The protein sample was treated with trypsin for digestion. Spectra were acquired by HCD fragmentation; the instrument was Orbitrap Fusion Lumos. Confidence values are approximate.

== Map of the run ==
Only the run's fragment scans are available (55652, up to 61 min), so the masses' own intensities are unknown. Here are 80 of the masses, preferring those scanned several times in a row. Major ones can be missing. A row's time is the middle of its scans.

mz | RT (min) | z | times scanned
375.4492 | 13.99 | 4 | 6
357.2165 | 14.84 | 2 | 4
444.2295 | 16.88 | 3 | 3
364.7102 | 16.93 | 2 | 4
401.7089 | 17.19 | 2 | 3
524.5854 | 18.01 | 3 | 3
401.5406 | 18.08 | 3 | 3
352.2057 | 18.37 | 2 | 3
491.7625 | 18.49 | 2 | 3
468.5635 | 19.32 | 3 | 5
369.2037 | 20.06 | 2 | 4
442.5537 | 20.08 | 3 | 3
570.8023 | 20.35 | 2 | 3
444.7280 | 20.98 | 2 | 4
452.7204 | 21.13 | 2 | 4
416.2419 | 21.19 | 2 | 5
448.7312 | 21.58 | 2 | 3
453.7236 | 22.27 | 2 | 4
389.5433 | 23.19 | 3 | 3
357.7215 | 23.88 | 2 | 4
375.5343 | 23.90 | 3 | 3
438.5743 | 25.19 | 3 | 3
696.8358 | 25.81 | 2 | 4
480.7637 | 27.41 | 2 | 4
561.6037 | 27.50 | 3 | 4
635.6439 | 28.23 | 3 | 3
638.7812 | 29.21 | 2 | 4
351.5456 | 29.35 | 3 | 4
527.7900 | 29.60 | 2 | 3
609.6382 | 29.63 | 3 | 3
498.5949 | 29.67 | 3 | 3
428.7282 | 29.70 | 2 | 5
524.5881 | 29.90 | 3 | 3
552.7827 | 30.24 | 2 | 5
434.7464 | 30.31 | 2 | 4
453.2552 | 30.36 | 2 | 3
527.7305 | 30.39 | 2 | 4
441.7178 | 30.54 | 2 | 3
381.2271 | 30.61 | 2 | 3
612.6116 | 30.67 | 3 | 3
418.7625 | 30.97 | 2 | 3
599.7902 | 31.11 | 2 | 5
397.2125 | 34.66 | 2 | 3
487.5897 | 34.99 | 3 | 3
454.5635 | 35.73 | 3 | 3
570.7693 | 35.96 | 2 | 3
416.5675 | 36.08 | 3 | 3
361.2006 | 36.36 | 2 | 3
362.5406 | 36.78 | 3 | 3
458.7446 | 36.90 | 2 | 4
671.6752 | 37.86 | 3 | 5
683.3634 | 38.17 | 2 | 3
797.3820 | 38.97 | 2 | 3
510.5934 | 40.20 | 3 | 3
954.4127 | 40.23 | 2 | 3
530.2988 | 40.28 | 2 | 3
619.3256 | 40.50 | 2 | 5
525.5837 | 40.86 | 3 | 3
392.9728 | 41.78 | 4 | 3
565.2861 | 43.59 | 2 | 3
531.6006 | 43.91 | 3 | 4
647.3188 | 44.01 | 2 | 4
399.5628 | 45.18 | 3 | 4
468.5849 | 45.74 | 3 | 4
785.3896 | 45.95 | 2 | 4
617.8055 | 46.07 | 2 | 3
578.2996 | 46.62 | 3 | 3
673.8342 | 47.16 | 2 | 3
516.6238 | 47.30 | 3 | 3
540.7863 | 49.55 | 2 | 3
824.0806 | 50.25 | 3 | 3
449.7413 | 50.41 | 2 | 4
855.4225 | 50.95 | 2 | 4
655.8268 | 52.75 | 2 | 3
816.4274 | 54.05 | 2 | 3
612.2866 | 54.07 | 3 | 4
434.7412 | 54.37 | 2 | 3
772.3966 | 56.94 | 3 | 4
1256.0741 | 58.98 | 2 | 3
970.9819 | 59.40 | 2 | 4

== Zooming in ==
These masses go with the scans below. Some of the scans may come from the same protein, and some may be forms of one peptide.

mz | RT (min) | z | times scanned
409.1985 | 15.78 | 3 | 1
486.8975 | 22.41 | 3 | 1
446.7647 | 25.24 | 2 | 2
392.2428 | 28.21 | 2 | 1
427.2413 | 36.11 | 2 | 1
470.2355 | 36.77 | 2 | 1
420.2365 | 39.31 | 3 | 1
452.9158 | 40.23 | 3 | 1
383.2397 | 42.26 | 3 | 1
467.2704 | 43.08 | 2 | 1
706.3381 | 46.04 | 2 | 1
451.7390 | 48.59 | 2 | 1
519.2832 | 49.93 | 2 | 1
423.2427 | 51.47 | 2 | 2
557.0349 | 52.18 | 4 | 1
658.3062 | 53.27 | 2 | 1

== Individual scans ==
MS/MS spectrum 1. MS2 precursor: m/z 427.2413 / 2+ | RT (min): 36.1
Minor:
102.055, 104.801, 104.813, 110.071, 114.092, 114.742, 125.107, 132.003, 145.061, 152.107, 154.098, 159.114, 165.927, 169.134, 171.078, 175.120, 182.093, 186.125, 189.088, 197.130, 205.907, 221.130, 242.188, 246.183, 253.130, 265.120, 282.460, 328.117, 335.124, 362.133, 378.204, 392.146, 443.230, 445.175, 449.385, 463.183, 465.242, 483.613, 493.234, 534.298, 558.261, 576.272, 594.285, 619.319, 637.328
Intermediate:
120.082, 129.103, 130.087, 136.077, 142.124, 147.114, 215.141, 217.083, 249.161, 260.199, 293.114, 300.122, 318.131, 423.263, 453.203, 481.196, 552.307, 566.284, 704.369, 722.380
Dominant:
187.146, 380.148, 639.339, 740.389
Hits:
  ITSEYLK: 99%
Peak annotations: y6 (740.389); y5 (639.339); a2 (187.146); int. SEY (380.148); y2 (260.199); y3 (423.263); y1 (147.114); imm(Y) (136.077); y1-H2O (129.103); int. TSE (318.131); int. SE (217.083); int. TSE-H2O (300.122); int. TSEY (481.196); b2 (215.141); y1-NH3 (130.087); y6-H2O (722.380); y4 (552.307); a5 (566.284); int. EY (293.114); b5-H2O (576.272); int. TS (189.088); y2-H2O (242.188); b2-H2O (197.130); int. TS-H2O (171.078); b5 (594.285); y4-H2O (534.298); int. SEYL (493.234); int. EY-CO (265.120); imm(E) (102.055)

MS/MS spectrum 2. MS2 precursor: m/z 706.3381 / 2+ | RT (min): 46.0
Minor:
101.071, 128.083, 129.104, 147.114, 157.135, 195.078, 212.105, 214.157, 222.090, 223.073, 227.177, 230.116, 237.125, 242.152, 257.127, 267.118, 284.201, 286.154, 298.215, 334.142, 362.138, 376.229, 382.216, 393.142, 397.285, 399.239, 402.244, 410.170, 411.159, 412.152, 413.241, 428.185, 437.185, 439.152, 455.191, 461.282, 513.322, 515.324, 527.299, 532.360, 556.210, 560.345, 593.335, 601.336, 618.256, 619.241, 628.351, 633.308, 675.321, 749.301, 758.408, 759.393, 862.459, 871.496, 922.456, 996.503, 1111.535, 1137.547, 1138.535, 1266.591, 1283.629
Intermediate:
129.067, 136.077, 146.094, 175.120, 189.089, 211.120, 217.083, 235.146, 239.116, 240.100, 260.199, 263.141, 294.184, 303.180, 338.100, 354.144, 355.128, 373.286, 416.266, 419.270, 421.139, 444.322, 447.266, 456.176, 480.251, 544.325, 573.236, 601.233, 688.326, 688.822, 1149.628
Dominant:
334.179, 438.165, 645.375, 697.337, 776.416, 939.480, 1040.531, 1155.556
Hits:
  QQDTYMTQLQR: 99%
Peak annotations: prec-H2O²⁺ (697.337); y6 (776.416); y9 (1155.556); y7 (939.480); y5 (645.375); y8 (1040.531); b2-NH3 (240.100); b4-NH3 (456.176); y1 (175.120); y4 (544.325); b2-H2O (239.116); imm(Y) (136.077); y3 (416.266); b3-NH3 (355.128); y2 (303.180); b3-H2O (354.144); int. DT (217.083); int. DT-CO (189.089); y2-NH3 (286.154); int. TQ-H2O (212.105); y6-H2O (758.408); int. QL-CO (214.157); y9-H2O (1137.547); y6-NH3 (759.393); b2 (257.127); b5-H2O (618.256); y3-NH3 (399.239); y4-NH3 (527.299); y5-NH3 (628.351); y10 (1283.629); b4-H2O (455.191); y10-NH3 (1266.591); a1 (101.071); b6-H2O (749.301); y7-NH3 (922.456); int. TQ (230.116); y10-H2O²⁺ (633.308); int. QL (242.152); b5-NH3 (619.241); y9-NH3 (1138.535)

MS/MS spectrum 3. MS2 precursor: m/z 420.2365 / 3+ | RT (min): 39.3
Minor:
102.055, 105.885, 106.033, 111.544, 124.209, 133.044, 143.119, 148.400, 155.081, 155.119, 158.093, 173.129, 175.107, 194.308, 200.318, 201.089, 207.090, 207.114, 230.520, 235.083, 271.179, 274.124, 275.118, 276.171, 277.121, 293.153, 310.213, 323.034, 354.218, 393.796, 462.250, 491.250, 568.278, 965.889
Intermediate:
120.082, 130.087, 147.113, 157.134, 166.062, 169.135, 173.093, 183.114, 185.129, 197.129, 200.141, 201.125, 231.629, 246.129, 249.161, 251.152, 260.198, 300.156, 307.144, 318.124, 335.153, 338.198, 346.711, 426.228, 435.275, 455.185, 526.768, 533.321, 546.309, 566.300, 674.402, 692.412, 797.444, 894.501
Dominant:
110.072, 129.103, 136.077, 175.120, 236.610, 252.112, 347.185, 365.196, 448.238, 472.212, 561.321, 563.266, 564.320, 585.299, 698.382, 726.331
Hits:
  HNLPVIIHC[Carbamidomethyl]R: 99%
Peak annotations: b3 (365.196); y3 (472.212); y4 (585.299); y5 (698.382); y1 (175.120); b5 (561.321); imm(H) (110.072); b2 (252.112); b3-H2O (347.185); y3²⁺ (236.610); y2 (335.153); y2-NH3 (318.124); int. PV (197.129); y3-NH3 (455.185); y7 (894.501); int. PV-CO (169.135); a5 (533.321); int. IH (251.152); b4²⁺ (231.629); b6 (674.402); b4 (462.250); int. LPV (310.213); b2-NH3 (235.083); y1-NH3 (158.093); y4²⁺ (293.153); imm(C(cam)) (133.044)

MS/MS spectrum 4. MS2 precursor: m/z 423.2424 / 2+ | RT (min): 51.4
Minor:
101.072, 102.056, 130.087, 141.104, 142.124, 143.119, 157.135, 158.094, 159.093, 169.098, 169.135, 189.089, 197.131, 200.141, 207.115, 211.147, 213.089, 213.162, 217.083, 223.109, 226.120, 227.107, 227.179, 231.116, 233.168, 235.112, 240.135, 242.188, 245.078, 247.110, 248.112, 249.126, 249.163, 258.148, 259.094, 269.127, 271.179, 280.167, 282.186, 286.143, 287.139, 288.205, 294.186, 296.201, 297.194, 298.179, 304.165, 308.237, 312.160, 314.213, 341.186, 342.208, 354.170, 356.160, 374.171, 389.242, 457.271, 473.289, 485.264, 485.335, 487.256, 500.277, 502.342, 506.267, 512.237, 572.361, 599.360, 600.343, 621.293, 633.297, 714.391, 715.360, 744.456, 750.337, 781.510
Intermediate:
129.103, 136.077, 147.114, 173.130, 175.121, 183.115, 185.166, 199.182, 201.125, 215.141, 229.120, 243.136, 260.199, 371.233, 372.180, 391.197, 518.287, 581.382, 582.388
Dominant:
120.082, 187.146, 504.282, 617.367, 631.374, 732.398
Hits:
  IDLLSER: 99%
Peak annotations: y6 (732.398); y5 (617.367); y4 (504.282); y3 (391.197); a2 (201.125); y1 (175.121); b2 (229.120); y3-NH3 (374.171); y1-NH3 (158.094); y6-H2O (714.391); b3 (342.208); y4-NH3 (487.256); y2-NH3 (287.139); y5-NH3 (600.343); y5-H2O (599.360); y2 (304.165); a3 (314.213); imm(E) (102.056)

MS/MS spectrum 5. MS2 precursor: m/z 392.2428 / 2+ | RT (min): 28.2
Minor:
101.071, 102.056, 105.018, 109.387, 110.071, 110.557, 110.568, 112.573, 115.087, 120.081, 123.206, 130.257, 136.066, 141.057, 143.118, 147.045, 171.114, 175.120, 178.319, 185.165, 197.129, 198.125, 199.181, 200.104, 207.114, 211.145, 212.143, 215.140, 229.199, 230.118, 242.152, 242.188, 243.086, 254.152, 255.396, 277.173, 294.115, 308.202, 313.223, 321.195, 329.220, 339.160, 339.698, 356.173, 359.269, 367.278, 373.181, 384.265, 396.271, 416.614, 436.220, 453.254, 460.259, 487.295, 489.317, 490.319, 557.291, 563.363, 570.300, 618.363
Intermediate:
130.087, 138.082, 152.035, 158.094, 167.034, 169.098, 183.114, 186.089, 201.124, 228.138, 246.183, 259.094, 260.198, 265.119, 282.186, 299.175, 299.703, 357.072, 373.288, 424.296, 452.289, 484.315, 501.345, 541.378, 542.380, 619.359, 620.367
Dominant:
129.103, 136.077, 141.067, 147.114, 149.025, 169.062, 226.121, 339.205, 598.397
Hits:
  ANPQLIK: 80%
Peak annotations: y1-H2O (129.103); int. PQL (339.205); y5 (598.397); b2-NH3 (169.062); y1 (147.114); b2 (186.089); y5²⁺ (299.703); y1-NH3 (130.087); int. PQLI (452.289); y3 (373.288); a2 (158.094); y2 (260.198); y4 (501.345); y4-NH3 (484.315); b6-H2O (619.359); y2-H2O (242.188); imm(Q) (101.071)

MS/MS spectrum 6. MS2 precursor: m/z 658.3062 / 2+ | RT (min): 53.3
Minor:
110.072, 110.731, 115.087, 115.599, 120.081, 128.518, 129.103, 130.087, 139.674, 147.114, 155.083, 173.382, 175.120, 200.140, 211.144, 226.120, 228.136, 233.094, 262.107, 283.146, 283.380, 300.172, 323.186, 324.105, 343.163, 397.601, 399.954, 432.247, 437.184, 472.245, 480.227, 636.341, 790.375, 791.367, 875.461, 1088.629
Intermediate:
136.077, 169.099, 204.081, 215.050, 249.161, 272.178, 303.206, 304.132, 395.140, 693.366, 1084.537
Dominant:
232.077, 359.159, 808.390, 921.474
Hits:
  AC[Carbamidomethyl]YIN[Deamidated]GGFEGVK: 99%
Peak annotations: y8 (808.390); b2 (232.077); y9 (921.474); y10 (1084.537); imm(Y) (136.077); b3 (395.140); y7 (693.366); a2 (204.081); y3 (303.206); y1 (147.114); y1-H2O (129.103); y4 (432.247); y8-NH3 (791.367); imm(F) (120.081); y6 (636.341); int. C[Carbamidomethyl]Y (324.105); y8-H2O (790.375); int. IN[Deamidated]GG (343.163); y1-NH3 (130.087)

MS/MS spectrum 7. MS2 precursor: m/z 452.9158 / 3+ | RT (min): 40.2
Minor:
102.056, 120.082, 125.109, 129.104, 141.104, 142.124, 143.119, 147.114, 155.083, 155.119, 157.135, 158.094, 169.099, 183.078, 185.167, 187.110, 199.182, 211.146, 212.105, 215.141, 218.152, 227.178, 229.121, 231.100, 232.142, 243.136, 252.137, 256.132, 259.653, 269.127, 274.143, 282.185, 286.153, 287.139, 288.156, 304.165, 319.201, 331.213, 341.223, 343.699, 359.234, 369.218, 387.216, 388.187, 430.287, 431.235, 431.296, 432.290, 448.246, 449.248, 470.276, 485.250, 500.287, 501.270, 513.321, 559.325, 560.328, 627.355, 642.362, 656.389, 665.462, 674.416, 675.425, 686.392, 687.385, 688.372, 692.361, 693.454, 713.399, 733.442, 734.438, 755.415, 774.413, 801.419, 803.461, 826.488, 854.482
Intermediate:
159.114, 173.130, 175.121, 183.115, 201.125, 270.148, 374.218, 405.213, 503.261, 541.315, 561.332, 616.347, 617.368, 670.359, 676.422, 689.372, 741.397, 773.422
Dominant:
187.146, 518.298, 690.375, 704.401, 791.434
Hits:
  ARLEAEALEAQR: 99%
Peak annotations: b6 (670.359); y4 (503.261); y1 (175.121); b7 (741.397); y3 (374.218); y5 (616.347); b5 (541.315); b4 (470.276); a7 (713.399); y6 (687.385); y4²⁺ (252.137); a6 (642.362); b8 (854.482); y2-NH3 (286.153); y4-H2O (485.250); a5 (513.321); y1-NH3 (158.094); a8 (826.488); imm(E) (102.056)

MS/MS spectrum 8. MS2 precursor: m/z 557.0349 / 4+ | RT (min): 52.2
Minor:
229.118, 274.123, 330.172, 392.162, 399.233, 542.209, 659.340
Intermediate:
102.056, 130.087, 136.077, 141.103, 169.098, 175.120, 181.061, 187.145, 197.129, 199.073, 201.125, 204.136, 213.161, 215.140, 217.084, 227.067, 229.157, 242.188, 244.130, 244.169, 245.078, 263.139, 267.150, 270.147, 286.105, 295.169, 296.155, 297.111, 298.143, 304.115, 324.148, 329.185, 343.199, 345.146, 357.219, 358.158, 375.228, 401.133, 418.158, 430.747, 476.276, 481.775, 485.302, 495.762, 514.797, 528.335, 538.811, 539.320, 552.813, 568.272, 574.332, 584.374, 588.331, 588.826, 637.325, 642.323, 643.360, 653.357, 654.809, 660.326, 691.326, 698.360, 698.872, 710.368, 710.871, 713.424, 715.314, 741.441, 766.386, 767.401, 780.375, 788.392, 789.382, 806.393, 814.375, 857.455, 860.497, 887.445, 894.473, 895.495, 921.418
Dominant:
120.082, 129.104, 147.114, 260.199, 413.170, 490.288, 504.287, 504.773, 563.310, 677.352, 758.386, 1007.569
Hits:
  LKDKVEFFPAEDENSTDIK: 99%
Peak annotations: y2 (260.199); y6 (677.352); b8 (1007.569); y1-H2O (129.104); b8²⁺ (504.287); y5 (563.310); imm(F) (120.082); int. PAED (413.170); y1 (147.114); imm(E) (102.056); int. PAE (298.143); b9²⁺ (552.813); y4 (476.276); y8 (921.418); b7 (860.497); y6-NH3 (660.326); b13-NH3²⁺ (766.386); b12²⁺ M+1 (710.871); y3 (375.228); y7 (806.393); y1-NH3 (130.087); b2 (242.188); b6 (713.424); int. NSTD (418.158); b10²⁺ (588.331); y7-H2O (788.392); int. STD-H2O (286.105); int. DKV (343.199); b5 (584.374); b12²⁺ (710.368); b7²⁺ (430.747); b3 (357.219); int. STD (304.115); y6-H2O²⁺ (330.172); y6-H2O (659.340)

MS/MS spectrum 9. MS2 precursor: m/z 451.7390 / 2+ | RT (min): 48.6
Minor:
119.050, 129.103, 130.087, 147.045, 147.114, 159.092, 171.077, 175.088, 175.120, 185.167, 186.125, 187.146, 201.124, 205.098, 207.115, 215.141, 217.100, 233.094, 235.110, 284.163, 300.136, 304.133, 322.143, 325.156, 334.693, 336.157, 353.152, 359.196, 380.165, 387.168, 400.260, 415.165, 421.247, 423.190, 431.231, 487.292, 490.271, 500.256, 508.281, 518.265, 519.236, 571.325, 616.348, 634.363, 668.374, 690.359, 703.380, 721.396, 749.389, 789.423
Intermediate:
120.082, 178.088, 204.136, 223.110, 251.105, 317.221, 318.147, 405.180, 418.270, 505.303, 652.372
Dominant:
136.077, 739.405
Hits:
  YSFSTLGK: 99%
Peak annotations: imm(Y) (136.077); y7 (739.405); y6 (652.372); a2 (223.110); y5 (505.303); y2 (204.136); y3 (317.221); imm(F) (120.082); y4 (418.270); int. FST-H2O (318.147); b2 (251.105); int. SF-CO (207.115); int. SF (235.110); y1-H2O (129.103); y1 (147.114); y7-H2O (721.396); y2-H2O (186.125); int. FST (336.157); int. TL-CO (187.146); b2-H2O (233.094); int. SFS-H2O (304.133); int. SFS (322.143); y6-H2O (634.363); y1-NH3 (130.087); int. TL (215.141); int. SF-H2O (217.100); int. SFST (423.190); y5-H2O (487.292); y4-H2O (400.260); b3-H2O (380.165); int. STLG (359.196); y4-NH3²⁺ (201.124)

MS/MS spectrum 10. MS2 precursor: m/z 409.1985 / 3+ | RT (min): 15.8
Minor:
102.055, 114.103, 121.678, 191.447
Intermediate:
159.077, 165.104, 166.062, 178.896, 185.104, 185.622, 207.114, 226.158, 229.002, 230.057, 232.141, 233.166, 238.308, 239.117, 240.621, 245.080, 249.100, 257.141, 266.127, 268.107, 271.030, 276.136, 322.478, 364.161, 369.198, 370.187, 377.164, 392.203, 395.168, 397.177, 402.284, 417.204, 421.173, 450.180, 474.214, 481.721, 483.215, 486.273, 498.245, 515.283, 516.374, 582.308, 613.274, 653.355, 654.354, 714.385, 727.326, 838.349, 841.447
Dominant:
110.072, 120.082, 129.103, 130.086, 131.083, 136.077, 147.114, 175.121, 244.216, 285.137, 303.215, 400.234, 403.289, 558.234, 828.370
Hits:
  IFHTNDEHGR: 99%
Peak annotations: imm(H) (110.072); y1 (175.121); imm(F) (120.082); y7 (828.370); y3 (369.198); y8-H2O²⁺ (474.214); y2 (232.141); y4-H2O²⁺ (240.621); y4 (498.245); a2 (233.166); y6 (727.326); y8³⁺ (322.478); y3²⁺ (185.104); y8²⁺ (483.215); y6²⁺ (364.161); y5 (613.274); imm(E) (102.055)

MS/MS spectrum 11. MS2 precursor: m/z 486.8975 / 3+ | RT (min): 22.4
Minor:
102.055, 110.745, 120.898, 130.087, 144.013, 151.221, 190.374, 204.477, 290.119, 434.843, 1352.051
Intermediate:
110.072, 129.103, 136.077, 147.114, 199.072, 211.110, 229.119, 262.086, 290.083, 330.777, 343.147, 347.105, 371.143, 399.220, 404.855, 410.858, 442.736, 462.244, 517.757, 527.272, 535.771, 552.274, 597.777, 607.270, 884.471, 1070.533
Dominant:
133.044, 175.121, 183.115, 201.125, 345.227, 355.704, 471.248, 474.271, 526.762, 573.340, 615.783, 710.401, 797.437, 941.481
Hits:
  EVC[Carbamidomethyl]EGSSHVEAVR: 99%
Peak annotations: y5 (573.340); y9²⁺ (471.248); y4 (474.271); a2 (201.125); y10-H2O²⁺ (526.762); imm(C(cam)) (133.044); y11²⁺ (615.783); y9 (941.481); y6²⁺ (355.704); y7 (797.437); y6 (710.401); y1 (175.121); y3 (345.227); y10²⁺ (535.771); int. C[Carbamidomethyl]E-CO (262.086); int. C[Carbamidomethyl]E (290.083); y7²⁺ (399.220); y11-NH3²⁺ (607.270); y8 (884.471); imm(H) (110.072); b2-H2O (211.110); y8²⁺ (442.736); b3-H2O (371.143); y9-H2O²⁺ (462.244); y11³⁺ (410.858); int. C[Carbamidomethyl]EG (347.105); y10 (1070.533); b2 (229.119); a1 (102.055)

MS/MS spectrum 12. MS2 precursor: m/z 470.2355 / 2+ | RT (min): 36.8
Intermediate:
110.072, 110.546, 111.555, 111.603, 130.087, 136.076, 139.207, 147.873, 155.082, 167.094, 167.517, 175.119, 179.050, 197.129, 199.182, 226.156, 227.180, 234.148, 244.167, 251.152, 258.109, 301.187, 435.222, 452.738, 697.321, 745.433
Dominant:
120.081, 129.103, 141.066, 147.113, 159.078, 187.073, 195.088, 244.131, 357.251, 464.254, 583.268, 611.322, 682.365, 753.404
Hits:
  GEAAFYGPK: 99%
Peak annotations: y7 (753.404); y6 (682.365); b2 (187.073); a2 (159.078); imm(F) (120.081); y1-H2O (129.103); y1 (147.113); y5 (611.322); y4 (464.254); y3 (301.187); y2 (244.167); imm(Y) (136.076); b3 (258.109); y2-H2O (226.156); y1-NH3 (130.087); int. GP (155.082)

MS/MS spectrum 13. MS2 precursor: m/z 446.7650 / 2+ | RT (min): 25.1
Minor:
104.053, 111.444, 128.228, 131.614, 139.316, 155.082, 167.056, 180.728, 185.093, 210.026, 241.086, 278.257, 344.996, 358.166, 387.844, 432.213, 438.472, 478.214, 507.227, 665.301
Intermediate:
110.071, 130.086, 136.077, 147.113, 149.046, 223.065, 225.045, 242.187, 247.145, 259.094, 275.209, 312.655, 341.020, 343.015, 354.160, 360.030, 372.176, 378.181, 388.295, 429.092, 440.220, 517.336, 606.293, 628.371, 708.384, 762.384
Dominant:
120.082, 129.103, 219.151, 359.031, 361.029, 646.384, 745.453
Hits:
  FVEELKK: 98%
Peak annotations: imm(F) (120.082); a2 (219.151); y5 (646.384); y1-H2O (129.103); y6 (745.453); y2 (275.209); y5-H2O (628.371); y1 (147.113); int. LK (242.187); int. EE (259.094); y1-NH3 (130.086); b2 (247.145); y3 (388.295); y4 (517.336); int. EEL (372.176); int. VEE (358.166)
Probably mixed in: MGVVEC[Carbamidomethyl]AK [z=2] - y3 (378.181); y4 (507.227); y5 (606.293); y7 (762.384)

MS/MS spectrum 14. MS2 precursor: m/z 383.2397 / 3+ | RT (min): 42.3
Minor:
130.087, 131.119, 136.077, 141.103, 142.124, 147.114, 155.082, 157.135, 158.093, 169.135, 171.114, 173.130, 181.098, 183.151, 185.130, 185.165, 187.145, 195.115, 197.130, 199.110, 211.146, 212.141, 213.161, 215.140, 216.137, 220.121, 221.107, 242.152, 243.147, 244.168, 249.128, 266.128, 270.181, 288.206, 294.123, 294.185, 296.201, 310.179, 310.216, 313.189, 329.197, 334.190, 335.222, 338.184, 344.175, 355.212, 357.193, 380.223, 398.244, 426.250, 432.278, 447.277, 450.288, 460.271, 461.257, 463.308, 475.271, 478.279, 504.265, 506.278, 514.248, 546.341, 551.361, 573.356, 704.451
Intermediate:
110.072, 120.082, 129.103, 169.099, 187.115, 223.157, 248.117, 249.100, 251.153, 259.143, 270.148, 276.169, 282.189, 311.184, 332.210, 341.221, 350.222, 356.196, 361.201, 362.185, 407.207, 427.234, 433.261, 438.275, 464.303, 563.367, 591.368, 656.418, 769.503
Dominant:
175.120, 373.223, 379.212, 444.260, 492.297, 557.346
Hits:
  IQHLVIAPTR: 99%
Peak annotations: y3 (373.223); b3 (379.212); y4 (444.260); y5 (557.346); y1 (175.120); b4 (492.297); b5 (591.368); y3-NH3 (356.196); y3²⁺ (187.115); int. HL (251.153); y2 (276.169); y7 (769.503); y6 (656.418); b3-NH3 (362.185); int. APT (270.148); a4 (464.303); b3-H2O (361.201); y4-NH3 (427.234); int. HLV (350.222); int. HL-CO (223.157); int. AP (169.099); imm(H) (110.072); y2-NH3 (259.143); int. QHLV (478.279); int. QH (266.128); int. PT (199.110); int. PT-CO (171.114); int. AP-CO (141.103); y3-H2O (355.212); y1-NH3 (158.093); b2 (242.152); int. PT-H2O (181.098); int. IA-CO (157.135); b5-H2O (573.356); b4-NH3 (475.271); b6 (704.451); int. LV-CO (185.165); int. HLVI (463.308); int. LV (213.161); y4-H2O (426.250); int. IA (185.130)

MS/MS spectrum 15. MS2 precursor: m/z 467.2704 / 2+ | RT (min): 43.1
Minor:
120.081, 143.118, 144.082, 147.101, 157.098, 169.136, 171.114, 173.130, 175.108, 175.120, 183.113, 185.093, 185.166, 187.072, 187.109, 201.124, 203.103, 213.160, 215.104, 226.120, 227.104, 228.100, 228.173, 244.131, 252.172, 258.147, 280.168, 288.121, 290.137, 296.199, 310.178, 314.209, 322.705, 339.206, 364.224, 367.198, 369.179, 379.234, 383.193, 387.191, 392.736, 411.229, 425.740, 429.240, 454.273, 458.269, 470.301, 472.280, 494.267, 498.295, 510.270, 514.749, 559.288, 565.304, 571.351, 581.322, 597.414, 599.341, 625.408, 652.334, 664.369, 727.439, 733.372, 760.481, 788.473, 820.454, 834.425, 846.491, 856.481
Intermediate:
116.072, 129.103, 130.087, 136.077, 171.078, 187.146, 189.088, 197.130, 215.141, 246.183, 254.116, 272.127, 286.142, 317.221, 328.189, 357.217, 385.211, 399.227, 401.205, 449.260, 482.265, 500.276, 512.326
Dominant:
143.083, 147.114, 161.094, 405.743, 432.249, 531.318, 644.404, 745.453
Hits:
  STTLVDAVK: 99%
Peak annotations: y7 (745.453); y5 (531.318); y6 (644.404); a2 (161.094); y4 (432.249); y1 (147.114); b3-H2O (272.127); b2 (189.088); int. TL-CO (187.146); int. VDA (286.142); y3 (317.221); b2-H2O (171.078); y1-H2O (129.103); y1-NH3 (130.087); int. TL (215.141); int. LVDA (399.227); y2 (246.183); b4-H2O (385.211); int. TL-H2O (197.130); int. LVD (328.189); int. TLVD (429.240); prec-H2O²⁺ (458.269); y7-H2O (727.439); int. VD (215.104); int. TT-H2O (185.093); int. AV-CO (143.118); int. LV-CO (185.166); y6²⁺ (322.705); int. LV (213.160); y7-H2O²⁺ (364.224); int. TT-CO (175.108); b3 (290.137); int. TT (203.103); int. AV (171.114); int. DA (187.072); y2-H2O (228.173); int. TLV-H2O (296.199); int. TLV (314.209); int. VD-CO (187.109)

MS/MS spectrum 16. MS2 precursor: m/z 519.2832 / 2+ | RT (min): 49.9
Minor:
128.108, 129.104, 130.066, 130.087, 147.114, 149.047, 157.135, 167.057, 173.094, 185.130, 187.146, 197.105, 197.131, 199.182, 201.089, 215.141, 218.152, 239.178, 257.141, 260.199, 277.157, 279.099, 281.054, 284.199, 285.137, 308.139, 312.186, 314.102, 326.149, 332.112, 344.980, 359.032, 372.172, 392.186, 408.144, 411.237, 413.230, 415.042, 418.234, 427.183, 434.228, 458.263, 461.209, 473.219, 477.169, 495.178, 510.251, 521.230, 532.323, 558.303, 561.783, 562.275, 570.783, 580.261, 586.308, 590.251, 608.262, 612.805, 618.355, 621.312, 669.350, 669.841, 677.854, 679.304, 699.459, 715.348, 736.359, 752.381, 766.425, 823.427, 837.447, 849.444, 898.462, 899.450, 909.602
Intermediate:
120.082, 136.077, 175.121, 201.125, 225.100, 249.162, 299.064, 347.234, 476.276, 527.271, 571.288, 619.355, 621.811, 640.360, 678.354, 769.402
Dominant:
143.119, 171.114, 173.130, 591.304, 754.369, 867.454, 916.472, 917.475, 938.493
Hits:
  VALYDESLK: 99%
Peak annotations: y7 (867.454); y6 (754.369); y8 (938.493); b2 (171.114); a2 (143.119); y5 (591.304); y4 (476.276); imm(Y) (136.077); y3 (347.234); y1 (147.114); y1-H2O (129.104); y2 (260.199); int. YDE (408.144); int. DES (332.112); y4-H2O (458.263); b3 (284.199); int. YDES (495.178); int. LYD (392.186); int. DES-H2O (314.102); y7-H2O (849.444); y6-H2O (736.359); int. LYDE (521.230); y7²⁺ (434.228); y1-NH3 (130.087)
Probably mixed in: SLLTSHFEINTHR [z=3] - y1 (175.121); b2 (201.125); y3 (413.230); y4 (527.271); y5 (640.360); y6 (769.402); y7 (916.472)

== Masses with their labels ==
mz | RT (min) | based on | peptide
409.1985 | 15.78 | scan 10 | IFHTNDEHGR
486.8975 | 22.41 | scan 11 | EVC[Carbamidomethyl]EGSSHVEAVR
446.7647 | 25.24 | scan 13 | FVEELKK
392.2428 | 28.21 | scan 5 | ANPQLIK (uncertain)
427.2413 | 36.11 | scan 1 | ITSEYLK
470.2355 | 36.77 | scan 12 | GEAAFYGPK
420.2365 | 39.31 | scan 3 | HNLPVIIHC[Carbamidomethyl]R
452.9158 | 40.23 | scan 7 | ARLEAEALEAQR
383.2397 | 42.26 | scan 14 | IQHLVIAPTR
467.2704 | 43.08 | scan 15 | STTLVDAVK
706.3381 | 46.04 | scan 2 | QQDTYMTQLQR
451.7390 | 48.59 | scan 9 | YSFSTLGK
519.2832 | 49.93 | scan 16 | VALYDESLK
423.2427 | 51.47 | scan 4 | IDLLSER
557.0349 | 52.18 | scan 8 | LKDKVEFFPAEDENSTDIK
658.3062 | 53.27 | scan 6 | AC[Carbamidomethyl]YIN[Deamidated]GGFEGVK